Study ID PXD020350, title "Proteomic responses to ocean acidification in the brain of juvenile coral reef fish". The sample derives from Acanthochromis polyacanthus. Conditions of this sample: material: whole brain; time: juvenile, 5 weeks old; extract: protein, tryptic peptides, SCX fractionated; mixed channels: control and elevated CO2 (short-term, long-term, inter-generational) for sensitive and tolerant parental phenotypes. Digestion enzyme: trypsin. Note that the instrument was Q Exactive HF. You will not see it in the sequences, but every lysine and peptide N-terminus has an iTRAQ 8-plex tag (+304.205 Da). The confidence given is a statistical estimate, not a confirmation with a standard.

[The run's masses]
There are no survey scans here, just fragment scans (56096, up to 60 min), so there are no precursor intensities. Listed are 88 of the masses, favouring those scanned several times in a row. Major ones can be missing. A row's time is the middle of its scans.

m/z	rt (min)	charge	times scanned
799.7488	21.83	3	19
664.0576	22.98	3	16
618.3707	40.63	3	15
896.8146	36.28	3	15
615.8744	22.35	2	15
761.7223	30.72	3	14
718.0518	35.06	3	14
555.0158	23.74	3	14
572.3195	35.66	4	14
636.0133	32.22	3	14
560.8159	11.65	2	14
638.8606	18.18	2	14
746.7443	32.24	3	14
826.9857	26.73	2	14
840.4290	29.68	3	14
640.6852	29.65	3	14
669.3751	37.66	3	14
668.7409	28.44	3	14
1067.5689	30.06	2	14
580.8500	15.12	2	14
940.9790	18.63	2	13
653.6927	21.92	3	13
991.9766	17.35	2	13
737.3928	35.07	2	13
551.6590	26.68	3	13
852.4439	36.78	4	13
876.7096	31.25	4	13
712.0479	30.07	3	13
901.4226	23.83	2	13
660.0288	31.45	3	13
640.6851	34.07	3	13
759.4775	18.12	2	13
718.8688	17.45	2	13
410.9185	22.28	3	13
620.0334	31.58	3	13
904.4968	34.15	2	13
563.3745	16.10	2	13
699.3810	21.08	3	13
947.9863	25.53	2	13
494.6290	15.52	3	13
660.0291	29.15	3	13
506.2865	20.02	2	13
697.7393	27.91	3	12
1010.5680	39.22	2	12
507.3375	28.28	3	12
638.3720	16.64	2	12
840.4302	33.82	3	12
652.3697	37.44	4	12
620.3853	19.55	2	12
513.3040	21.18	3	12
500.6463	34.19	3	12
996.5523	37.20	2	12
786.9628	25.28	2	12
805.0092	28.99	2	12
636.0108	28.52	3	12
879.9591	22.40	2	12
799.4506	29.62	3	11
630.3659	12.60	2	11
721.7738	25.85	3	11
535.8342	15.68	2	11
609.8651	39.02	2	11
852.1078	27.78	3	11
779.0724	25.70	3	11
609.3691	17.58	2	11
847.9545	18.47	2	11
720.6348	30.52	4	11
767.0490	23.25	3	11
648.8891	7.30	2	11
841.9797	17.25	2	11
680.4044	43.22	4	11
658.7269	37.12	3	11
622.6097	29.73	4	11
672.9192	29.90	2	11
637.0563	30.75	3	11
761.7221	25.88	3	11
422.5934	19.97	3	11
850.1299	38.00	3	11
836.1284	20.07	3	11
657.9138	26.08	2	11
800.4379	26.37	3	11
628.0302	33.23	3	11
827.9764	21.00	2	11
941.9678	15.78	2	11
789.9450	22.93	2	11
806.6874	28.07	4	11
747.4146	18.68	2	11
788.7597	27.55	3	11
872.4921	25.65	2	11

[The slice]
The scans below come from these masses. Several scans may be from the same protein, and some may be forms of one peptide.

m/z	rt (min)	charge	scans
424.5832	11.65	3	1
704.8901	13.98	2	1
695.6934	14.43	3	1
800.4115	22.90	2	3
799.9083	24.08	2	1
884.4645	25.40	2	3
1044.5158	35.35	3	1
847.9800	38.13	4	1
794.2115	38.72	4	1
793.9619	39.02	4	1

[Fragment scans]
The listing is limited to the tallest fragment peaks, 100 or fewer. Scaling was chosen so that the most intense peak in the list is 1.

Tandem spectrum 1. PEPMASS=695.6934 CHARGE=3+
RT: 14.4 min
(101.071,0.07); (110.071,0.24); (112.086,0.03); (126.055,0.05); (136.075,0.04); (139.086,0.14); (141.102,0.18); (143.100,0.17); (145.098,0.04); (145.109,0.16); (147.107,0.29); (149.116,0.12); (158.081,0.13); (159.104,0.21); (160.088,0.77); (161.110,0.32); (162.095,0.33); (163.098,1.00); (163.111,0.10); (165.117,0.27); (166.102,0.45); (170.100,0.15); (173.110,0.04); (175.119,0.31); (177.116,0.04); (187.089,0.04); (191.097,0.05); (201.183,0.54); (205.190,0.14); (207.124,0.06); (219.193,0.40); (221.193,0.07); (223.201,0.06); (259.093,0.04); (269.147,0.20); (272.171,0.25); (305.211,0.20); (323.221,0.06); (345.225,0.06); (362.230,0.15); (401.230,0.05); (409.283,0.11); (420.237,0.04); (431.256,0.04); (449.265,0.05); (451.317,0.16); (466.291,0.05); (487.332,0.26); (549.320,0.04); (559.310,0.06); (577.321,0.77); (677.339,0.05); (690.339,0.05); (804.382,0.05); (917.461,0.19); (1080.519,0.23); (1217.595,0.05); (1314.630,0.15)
Fragment ions: 175.119 = y1 +R | 345.225 = y3 +VA | 690.339 = y6 +SEE | 804.382 = y7 +N | 917.461 = y8 +I | 1080.519 = y9 +Y | 1217.595 = y10 +H | 1314.630 = y11 +P | 362.230 = b1 +G | 449.265 = b2 +S | 577.321 = b3 +Q | 431.256 = b2-H2O | 559.310 = b3-H2O | 549.320 = a3 | 101.071 = Imm-Q | 110.071 = Imm-H | 112.086 = Imm-R-NH3 | 136.075 = Imm-Y | 305.211 = whole tag
Matches:
  GSQPPPHYINSEEVAR, confident, 99%
Source protein: Family with sequence similarity 171 member B (A0A3Q1GL92)

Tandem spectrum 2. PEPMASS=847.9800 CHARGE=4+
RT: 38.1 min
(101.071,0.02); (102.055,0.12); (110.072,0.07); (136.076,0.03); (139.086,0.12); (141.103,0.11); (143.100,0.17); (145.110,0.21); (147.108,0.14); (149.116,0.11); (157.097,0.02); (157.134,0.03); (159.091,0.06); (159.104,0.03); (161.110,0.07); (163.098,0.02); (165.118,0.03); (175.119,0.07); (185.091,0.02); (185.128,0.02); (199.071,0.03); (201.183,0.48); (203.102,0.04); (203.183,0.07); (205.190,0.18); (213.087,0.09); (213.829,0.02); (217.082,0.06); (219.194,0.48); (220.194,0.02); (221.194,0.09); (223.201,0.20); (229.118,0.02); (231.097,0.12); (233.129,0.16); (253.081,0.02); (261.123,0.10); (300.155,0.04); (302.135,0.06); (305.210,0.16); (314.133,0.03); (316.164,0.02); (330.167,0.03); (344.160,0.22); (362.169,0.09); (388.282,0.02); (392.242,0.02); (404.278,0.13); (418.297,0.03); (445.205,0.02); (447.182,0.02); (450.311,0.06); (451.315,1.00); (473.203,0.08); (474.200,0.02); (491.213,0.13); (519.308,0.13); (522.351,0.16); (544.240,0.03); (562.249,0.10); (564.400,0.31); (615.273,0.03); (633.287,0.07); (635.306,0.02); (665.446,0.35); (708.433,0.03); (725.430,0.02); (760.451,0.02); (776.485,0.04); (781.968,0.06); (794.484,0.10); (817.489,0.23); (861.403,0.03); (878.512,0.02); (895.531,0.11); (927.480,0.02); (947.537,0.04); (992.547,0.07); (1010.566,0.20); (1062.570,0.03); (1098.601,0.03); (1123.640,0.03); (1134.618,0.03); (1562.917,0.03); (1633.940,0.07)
Fragment ions: 451.315 = y1 +K | 564.400 = y2 +L | 665.446 = y3 +T | 794.484 = y4 +E | 895.531 = y5 +T | 1010.566 = y6 +D | 1123.640 = y7 +L | 404.278 = b1 +V | 519.308 = b2 +D | 760.451 = b4 +QL | 725.430 = b7++ +KQE | 1562.917 = b8 +L | 781.968 = b8++ | 1633.940 = b9 +A | 817.489 = b9++ | 947.537 = b11++ +PY | 1062.570 = b13++ +TE | 776.485 = y4-H2O | 878.512 = y5-NH3 | 992.547 = y6-H2O | 300.155 = internal-ALD | 302.135 = internal-TEA | 330.167 = internal-LDT | 344.160 = internal-PYT-H2O | 362.169 = internal-PYT | 491.213 = internal-PYTE | 562.249 = internal-PYTEA | 633.287 = internal-PYTEAA | 101.071 = Imm-Q | 102.055 = Imm-E | 136.076 = Imm-Y | 305.210 = whole tag
Matches:
  VDQLKQELAPYTEAALDTETLK, confident, 99%
Source protein: Apolipoprotein A-IV a (A0A3Q1GER6)

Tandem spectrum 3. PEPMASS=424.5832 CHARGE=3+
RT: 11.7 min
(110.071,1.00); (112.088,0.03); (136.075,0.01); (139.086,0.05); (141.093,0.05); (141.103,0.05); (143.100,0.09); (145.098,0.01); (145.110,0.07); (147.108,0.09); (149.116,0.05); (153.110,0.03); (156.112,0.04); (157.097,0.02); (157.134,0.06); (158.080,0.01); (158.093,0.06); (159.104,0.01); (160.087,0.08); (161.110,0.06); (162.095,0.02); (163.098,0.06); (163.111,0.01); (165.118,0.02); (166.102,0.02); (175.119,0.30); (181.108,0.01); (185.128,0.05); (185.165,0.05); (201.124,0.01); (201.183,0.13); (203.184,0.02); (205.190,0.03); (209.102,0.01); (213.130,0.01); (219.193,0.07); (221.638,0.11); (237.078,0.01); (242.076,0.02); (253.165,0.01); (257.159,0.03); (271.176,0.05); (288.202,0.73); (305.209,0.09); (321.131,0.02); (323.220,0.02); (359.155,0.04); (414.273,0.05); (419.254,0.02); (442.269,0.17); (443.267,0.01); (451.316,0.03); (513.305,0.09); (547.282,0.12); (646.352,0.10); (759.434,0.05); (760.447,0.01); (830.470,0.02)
Fragment ions: 175.119 = y1 +R | 288.202 = y2 +I | 547.282 = y5 +GSD | 646.352 = y6 +V | 759.434 = y7 +L | 830.470 = y8 +A | 442.269 = b1 +H | 221.638 = b1++ | 513.305 = b2 +A | 257.159 = b2++ | 158.093 = y1-NH3 | 271.176 = y2-NH3 | 414.273 = a1 | 157.097 = internal-VG | 157.134 = internal-AL-CO | 185.128 = internal-AL | 359.155 = internal-VGSD | 110.071 = Imm-H | 112.088 = Imm-R-NH3 | 305.209 = whole tag
Matches:
  HALVGSDIR, confident, 99%
Source protein: Myelin protein zero (A0A3Q1GUQ3)

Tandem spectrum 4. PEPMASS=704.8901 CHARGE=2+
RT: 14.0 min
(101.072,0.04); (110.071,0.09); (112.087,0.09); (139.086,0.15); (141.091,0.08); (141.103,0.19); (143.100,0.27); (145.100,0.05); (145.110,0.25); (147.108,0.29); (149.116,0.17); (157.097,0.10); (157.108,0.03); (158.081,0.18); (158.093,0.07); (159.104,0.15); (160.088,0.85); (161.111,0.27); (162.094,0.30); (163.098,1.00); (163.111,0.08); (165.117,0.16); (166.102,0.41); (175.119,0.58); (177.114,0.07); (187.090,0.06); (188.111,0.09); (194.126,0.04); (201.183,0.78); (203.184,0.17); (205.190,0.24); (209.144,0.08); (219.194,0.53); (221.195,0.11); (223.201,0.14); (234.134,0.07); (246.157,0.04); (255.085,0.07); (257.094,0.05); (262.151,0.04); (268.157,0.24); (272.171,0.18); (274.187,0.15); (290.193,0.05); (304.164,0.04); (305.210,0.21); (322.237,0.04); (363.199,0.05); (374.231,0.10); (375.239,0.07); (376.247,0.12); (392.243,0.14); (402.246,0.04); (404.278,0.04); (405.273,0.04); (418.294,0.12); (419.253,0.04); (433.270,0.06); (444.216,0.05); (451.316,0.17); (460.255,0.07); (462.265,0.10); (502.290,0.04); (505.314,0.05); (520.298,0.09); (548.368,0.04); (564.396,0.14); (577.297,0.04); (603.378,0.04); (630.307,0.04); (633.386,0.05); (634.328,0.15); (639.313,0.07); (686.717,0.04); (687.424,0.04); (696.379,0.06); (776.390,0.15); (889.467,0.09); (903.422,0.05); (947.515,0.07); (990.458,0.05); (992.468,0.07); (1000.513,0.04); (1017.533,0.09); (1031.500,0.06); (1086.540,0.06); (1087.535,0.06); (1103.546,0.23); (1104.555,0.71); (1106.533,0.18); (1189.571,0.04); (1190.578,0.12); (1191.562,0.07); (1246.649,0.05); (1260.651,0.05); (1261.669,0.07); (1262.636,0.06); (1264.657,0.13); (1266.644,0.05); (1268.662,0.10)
Fragment ions: 175.119 = y1 +R | 363.199 = y3 +ST | 462.265 = y4 +V | 776.390 = y7 +GQE | 889.467 = y8 +L | 1017.533 = y9 +Q | 392.243 = b1 +S | 520.298 = b2 +Q | 633.386 = b3 +L | 947.515 = b6 +GQE | 157.108 = y1-H2O | 158.093 = y1-NH3 | 1000.513 = y9-NH3 | 502.290 = b2-H2O | 696.379 = p-NH3++ | 101.072 = Imm-Q | 112.087 = Imm-R-NH3 | 305.210 = whole tag
Matches:
  SQLGQEVSTR, fairly confident, 90%
Source protein: Apolipoprotein A-IV a (A0A3Q1GER6)

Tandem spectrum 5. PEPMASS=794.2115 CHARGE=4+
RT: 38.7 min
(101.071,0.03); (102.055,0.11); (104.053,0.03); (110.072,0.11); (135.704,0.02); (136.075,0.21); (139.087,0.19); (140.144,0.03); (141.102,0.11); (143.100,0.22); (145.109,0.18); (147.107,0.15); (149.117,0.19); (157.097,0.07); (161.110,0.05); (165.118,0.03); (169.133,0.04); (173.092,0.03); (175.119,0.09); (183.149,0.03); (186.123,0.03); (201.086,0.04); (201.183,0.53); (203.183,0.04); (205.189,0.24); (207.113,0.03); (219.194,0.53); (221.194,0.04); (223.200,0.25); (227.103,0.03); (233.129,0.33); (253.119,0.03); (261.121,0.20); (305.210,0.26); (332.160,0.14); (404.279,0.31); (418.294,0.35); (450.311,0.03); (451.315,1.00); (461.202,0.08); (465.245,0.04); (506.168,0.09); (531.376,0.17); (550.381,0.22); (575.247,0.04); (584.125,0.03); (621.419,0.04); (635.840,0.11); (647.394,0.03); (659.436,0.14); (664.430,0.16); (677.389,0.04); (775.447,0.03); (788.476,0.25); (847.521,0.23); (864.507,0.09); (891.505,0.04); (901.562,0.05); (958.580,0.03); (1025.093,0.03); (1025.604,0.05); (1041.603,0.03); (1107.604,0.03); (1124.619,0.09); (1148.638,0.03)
Fragment ions: 451.315 = y1 +K | 550.381 = y2 +V | 664.430 = y3 +N | 864.507 = y5 +AE | 1124.619 = y7 +PY | 418.294 = b1 +L | 531.376 = b2 +I | 659.436 = b3 +Q | 788.476 = b4 +E | 901.562 = b5 +L | 958.580 = b6 +G | 1025.093 = b13++ | 647.394 = y3-NH3 | 332.160 = internal-PYA | 461.202 = internal-EPYA | 101.071 = Imm-Q | 102.055 = Imm-E | 136.075 = Imm-Y | 305.210 = whole tag
Matches:
  LIQELGTVKDTLEPYAENVK isolated at M+1, confident, 99%
Source protein: Apolipoprotein A-IV a (A0A3Q1GER6)

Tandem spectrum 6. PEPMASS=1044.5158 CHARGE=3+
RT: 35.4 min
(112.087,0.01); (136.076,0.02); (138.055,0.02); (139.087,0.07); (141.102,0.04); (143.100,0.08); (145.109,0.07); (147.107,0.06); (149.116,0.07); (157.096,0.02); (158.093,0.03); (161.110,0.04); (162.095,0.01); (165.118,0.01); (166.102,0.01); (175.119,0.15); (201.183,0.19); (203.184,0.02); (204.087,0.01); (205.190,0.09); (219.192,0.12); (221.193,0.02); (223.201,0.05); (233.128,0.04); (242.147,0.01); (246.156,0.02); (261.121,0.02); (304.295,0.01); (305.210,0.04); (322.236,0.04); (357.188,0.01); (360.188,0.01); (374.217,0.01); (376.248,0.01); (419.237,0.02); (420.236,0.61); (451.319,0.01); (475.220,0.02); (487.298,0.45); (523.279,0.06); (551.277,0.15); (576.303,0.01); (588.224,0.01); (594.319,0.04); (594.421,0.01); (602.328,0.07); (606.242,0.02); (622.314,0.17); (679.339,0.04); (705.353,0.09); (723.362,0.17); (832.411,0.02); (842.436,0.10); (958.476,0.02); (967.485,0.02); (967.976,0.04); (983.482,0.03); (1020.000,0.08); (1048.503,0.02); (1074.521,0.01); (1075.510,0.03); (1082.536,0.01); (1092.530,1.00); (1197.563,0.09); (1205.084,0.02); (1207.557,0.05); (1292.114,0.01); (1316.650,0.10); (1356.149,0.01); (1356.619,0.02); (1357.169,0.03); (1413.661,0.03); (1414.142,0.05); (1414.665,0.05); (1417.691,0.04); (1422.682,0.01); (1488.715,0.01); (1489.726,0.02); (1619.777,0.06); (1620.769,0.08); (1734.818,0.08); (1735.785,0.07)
Fragment ions: 175.119 = y1 +R | 246.156 = y2 +A | 374.217 = y3 +Q | 487.298 = y4 +L | 602.328 = y5 +D | 832.411 = y7 +TE | 1092.530 = y9 +PY | 1207.557 = y10 +D | 967.485 = y16++ | 1074.521 = y18++ +VD | 1356.149 = y23++ | 420.236 = b1 +D | 551.277 = b2 +M | 622.314 = b3 +A | 723.362 = b4 +T | 983.482 = b6 +PY | 1082.536 = b7 +V | 1197.563 = b8 +D | 1020.000 = b15++ | 158.093 = y1-NH3 | 357.188 = y3-NH3 | 1075.510 = y9-NH3 | 958.476 = y16-H2O++ | 705.353 = b4-H2O | 523.279 = a2 | 594.319 = a3 | 233.128 = internal-PY-CO | 242.147 = internal-LQ | 261.121 = internal-PY | 360.188 = internal-PYV | 475.220 = internal-PYVD | 606.242 = internal-PYTED | 112.087 = Imm-R-NH3 | 136.076 = Imm-Y | 305.210 = whole tag
Matches:
  DMATPYVDNLRETLDPYTEDLQAR isolated at M+1, confident, 98%
Source protein: Apolipoprotein A-IV a (A0A3Q1GER6)

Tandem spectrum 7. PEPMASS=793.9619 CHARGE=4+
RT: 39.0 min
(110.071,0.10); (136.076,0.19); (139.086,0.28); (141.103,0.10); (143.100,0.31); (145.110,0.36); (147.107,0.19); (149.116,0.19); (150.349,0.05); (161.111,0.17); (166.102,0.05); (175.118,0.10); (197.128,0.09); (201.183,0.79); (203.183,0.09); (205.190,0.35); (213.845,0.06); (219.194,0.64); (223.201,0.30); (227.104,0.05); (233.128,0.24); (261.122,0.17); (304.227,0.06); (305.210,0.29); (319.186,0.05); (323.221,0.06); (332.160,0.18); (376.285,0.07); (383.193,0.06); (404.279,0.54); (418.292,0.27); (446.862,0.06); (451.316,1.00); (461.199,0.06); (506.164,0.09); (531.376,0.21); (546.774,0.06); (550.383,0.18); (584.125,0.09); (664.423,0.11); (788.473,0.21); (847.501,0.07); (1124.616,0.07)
Fragment ions: 451.316 = y1 +K | 550.383 = y2 +V | 664.423 = y3 +N | 1124.616 = y7 | 418.292 = b1 +L | 531.376 = b2 +I | 788.473 = b4 +QE | 332.160 = internal-PYA | 461.199 = internal-EPYA | 136.076 = Imm-Y | 305.210 = whole tag
Matches:
  LIQELGTVKDTLEPYAENVK, fairly confident, 90%
Source protein: Apolipoprotein A-IV a (A0A3Q1GER6)

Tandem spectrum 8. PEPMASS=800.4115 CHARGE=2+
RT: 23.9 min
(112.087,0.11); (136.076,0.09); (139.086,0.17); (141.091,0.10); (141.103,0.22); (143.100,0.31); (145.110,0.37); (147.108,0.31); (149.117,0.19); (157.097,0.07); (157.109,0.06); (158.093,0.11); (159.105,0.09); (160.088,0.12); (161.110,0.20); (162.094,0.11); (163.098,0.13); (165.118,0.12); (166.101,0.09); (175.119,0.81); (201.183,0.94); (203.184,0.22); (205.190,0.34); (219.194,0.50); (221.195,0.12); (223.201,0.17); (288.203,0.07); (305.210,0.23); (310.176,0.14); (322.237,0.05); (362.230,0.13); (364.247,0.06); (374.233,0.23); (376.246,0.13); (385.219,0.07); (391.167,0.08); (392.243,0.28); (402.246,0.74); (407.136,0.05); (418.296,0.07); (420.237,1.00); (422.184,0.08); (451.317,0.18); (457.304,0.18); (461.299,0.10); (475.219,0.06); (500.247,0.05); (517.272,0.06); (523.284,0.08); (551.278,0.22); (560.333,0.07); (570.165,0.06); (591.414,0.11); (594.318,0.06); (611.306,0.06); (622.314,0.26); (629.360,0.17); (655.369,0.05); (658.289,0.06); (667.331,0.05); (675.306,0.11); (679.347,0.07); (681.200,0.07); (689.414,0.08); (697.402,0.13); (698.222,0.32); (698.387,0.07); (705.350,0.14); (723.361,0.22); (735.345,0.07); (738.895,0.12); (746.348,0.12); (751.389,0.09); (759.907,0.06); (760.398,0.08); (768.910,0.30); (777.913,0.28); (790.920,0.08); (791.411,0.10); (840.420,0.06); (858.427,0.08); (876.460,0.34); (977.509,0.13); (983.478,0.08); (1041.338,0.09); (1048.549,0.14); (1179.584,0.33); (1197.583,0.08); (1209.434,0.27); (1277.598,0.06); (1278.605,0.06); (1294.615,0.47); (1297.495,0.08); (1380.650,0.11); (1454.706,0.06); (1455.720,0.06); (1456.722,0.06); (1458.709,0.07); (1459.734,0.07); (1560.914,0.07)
Fragment ions: 175.119 = y1 +R | 288.203 = y2 +L | 402.246 = y3 +N | 517.272 = y4 +D | 876.460 = y7 +PYV | 977.509 = y8 +T | 1048.549 = y9 +A | 1179.584 = y10 +M | 420.237 = b1 +D | 551.278 = b2 +M | 622.314 = b3 +A | 723.361 = b4 +T | 983.478 = b6 +PY | 1197.583 = b8 +VD | 157.109 = y1-H2O | 158.093 = y1-NH3 | 385.219 = y3-NH3 | 500.247 = y4-NH3 | 705.350 = b4-H2O | 1294.615 = b9-NH3 | 392.243 = a1 | 523.284 = a2 | 594.318 = a3 | 790.920 = p-H2O++ | 791.411 = p-NH3++ | 475.219 = internal-PYVD | 112.087 = Imm-R-NH3 | 136.076 = Imm-Y | 305.210 = whole tag
Matches:
  DMATPYVDNLR isolated at M+1, confident, 99%
Source protein: Apolipoprotein A-IV a (A0A3Q1GER6)

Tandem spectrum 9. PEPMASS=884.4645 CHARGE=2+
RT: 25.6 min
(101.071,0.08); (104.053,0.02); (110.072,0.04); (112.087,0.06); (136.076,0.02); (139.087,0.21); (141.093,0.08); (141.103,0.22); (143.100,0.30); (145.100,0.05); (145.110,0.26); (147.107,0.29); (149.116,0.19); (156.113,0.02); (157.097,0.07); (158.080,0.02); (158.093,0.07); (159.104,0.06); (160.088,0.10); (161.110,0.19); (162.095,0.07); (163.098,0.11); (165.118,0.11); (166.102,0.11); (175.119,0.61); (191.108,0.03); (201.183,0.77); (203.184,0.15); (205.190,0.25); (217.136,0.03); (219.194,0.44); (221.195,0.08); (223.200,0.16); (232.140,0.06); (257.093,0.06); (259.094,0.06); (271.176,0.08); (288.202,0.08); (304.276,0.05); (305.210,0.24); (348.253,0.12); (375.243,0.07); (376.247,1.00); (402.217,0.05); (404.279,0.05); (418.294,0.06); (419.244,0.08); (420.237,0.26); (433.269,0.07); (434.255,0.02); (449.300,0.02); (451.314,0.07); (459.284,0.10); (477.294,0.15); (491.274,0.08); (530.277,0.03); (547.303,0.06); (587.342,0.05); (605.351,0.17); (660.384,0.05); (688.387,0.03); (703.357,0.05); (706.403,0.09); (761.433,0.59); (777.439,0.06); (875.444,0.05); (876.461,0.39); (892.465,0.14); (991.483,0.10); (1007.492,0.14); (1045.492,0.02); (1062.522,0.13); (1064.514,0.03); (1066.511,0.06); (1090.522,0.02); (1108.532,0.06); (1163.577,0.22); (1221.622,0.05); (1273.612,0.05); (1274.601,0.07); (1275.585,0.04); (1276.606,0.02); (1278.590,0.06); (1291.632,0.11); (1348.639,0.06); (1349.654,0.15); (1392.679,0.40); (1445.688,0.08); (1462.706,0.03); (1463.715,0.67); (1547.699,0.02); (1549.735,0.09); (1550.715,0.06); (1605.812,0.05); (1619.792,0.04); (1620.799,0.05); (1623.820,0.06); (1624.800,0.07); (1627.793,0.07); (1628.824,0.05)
Fragment ions: 175.119 = y1 +R | 288.202 = y2 +I | 419.244 = y3 +M | 547.303 = y4 +Q | 660.384 = y5 +L | 761.433 = y6 +T | 876.461 = y7 +D | 991.483 = y8 +D | 1062.522 = y9 +A | 1163.577 = y10 +T | 1291.632 = y11 +Q | 1392.679 = y12 +T | 376.247 = b1 +A | 477.294 = b2 +T | 605.351 = b3 +Q | 706.403 = b4 +T | 777.439 = b5 +A | 892.465 = b6 +D | 1007.492 = b7 +D | 1108.532 = b8 +T | 1221.622 = b9 +L | 158.093 = y1-NH3 | 271.176 = y2-NH3 | 402.217 = y3-NH3 | 530.277 = y4-NH3 | 1045.492 = y9-NH3 | 1273.612 = y11-H2O | 1274.601 = y11-NH3 | 459.284 = b2-H2O | 587.342 = b3-H2O | 688.387 = b4-H2O | 1090.522 = b8-H2O | 1462.706 = b11-H2O | 1463.715 = b11-NH3 | 348.253 = a1 | 449.300 = a2 | 101.071 = Imm-Q | 104.053 = Imm-M | 112.087 = Imm-R-NH3 | 305.210 = whole tag
Matches:
  ATQTADDTLQMIR, confident, 99%
Source protein: Apolipoprotein A-IV a (A0A3Q1GER6)

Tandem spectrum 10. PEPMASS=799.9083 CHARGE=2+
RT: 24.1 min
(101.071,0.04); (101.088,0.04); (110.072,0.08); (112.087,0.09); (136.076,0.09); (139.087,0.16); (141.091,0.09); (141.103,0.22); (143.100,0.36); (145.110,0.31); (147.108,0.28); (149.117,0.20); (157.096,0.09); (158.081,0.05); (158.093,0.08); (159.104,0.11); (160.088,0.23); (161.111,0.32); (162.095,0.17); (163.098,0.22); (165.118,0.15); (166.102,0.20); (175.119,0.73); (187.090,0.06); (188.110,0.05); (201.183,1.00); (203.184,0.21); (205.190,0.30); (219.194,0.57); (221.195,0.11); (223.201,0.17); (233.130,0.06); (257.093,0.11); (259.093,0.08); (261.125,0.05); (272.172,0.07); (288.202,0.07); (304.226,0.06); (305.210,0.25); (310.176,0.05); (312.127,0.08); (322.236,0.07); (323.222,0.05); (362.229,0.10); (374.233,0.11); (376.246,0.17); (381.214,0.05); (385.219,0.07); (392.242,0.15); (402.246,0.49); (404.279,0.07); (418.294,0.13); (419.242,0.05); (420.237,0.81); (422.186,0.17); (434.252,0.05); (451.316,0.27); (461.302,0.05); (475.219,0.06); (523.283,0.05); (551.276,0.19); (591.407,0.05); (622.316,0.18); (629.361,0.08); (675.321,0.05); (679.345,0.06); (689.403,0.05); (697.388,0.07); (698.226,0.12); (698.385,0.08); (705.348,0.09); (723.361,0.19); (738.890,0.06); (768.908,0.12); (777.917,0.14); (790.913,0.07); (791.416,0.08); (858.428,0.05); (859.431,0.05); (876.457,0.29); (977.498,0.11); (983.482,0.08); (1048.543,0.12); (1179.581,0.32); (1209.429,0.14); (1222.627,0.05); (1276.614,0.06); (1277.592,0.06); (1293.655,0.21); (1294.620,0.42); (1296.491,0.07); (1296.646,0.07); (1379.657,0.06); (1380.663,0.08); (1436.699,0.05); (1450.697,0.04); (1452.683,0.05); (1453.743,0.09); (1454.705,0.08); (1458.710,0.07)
Fragment ions: 175.119 = y1 +R | 288.202 = y2 +L | 402.246 = y3 +N | 876.457 = y7 | 977.498 = y8 +T | 1048.543 = y9 +A | 1179.581 = y10 +M | 420.237 = b1 +D | 551.276 = b2 +M | 622.316 = b3 +A | 723.361 = b4 +T | 983.482 = b6 +PY | 158.093 = y1-NH3 | 385.219 = y3-NH3 | 859.431 = y7-NH3 | 705.348 = b4-H2O | 392.242 = a1 | 523.283 = a2 | 790.913 = p-H2O++ | 475.219 = internal-PYVD | 112.087 = Imm-R-NH3 | 136.076 = Imm-Y | 305.210 = whole tag | 791.416 = p-H2O++ M+1
Matches:
  DMATPYVDNLR, confident, 99%
Source protein: Apolipoprotein A-IV a (A0A3Q1GER6)

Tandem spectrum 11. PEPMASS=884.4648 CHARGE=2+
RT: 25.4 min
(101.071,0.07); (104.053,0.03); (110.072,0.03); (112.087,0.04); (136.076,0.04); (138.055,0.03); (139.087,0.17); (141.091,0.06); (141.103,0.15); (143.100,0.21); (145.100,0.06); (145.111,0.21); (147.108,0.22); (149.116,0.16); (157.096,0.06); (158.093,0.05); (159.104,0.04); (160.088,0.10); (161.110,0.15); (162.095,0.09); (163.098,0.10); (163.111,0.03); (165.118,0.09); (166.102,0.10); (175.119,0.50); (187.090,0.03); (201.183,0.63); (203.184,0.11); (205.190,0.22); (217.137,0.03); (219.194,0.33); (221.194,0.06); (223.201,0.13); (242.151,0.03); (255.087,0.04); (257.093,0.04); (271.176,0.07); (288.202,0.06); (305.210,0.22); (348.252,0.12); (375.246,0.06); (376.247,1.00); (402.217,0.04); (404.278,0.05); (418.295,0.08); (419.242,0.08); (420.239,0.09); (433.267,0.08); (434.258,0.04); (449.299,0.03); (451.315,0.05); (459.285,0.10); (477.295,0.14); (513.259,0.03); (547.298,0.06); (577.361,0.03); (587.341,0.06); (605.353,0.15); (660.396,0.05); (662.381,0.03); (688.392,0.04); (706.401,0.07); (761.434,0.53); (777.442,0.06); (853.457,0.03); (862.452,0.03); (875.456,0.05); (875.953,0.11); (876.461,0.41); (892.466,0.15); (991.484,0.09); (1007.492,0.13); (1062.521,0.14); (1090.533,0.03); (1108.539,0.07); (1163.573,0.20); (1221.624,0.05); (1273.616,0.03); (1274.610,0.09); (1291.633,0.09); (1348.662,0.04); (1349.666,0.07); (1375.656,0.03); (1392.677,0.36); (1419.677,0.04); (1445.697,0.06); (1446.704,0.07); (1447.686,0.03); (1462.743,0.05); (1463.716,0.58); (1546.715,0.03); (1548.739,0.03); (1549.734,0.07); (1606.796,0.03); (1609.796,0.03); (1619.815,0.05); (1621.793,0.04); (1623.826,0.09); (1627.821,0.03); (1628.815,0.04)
Same precursor as scan 9 and at about the same time. Recurring here: that scan's y5, y6, y7, y8, y9, y10, y11 and y12.
Fragment ions: 175.119 = y1 +R | 288.202 = y2 +I | 419.242 = y3 +M | 547.298 = y4 +Q | 660.396 = y5 +L | 761.434 = y6 +T | 876.461 = y7 +D | 991.484 = y8 +D | 1062.521 = y9 +A | 1163.573 = y10 +T | 1291.633 = y11 +Q | 1392.677 = y12 +T | 376.247 = b1 +A | 477.295 = b2 +T | 605.353 = b3 +Q | 706.401 = b4 +T | 777.442 = b5 +A | 892.466 = b6 +D | 1007.492 = b7 +D | 1108.539 = b8 +T | 1221.624 = b9 +L | 1349.666 = b10 +Q | 158.093 = y1-NH3 | 271.176 = y2-NH3 | 402.217 = y3-NH3 | 1273.616 = y11-H2O | 1274.610 = y11-NH3 | 1375.656 = y12-NH3 | 459.285 = b2-H2O | 587.341 = b3-H2O | 688.392 = b4-H2O | 1090.533 = b8-H2O | 1463.716 = b11-NH3 | 348.252 = a1 | 449.299 = a2 | 577.361 = a3 | 875.456 = p-H2O++ | 875.953 = p-NH3++ | 242.151 = internal-LQ | 101.071 = Imm-Q | 104.053 = Imm-M | 112.087 = Imm-R-NH3 | 305.210 = whole tag
Matches:
  ATQTADDTLQMIR, confident, 99%
Source protein: Apolipoprotein A-IV a (A0A3Q1GER6)

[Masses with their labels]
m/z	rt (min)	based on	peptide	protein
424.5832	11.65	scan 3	HALVGSDIR	Myelin protein zero (A0A3Q1GUQ3)
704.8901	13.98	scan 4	SQLGQEVSTR	Apolipoprotein A-IV a (A0A3Q1GER6)
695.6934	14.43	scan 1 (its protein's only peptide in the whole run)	GSQPPPHYINSEEVAR	Family with sequence similarity 171 member B (A0A3Q1GL92) (rests on one peptide)
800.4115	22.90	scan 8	DMATPYVDNLR isolated at M+1	Apolipoprotein A-IV a (A0A3Q1GER6)
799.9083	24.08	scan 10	DMATPYVDNLR	Apolipoprotein A-IV a (A0A3Q1GER6)
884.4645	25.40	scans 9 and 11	ATQTADDTLQMIR	Apolipoprotein A-IV a (A0A3Q1GER6)
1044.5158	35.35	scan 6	DMATPYVDNLRETLDPYTEDLQAR isolated at M+1	Apolipoprotein A-IV a (A0A3Q1GER6)
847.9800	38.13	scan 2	VDQLKQELAPYTEAALDTETLK	Apolipoprotein A-IV a (A0A3Q1GER6)
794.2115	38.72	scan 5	LIQELGTVKDTLEPYAENVK isolated at M+1	Apolipoprotein A-IV a (A0A3Q1GER6)
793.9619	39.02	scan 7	LIQELGTVKDTLEPYAENVK	Apolipoprotein A-IV a (A0A3Q1GER6)

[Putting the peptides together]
- Scans 2, 4, 5, 6, 7, 8, 9, 10 and 11: 6 peptides of Apolipoprotein A-IV a (A0A3Q1GER6). These scans cover residues 43-55, 57-66, 104-123, 130-151 and 218-241 of its 253 residues.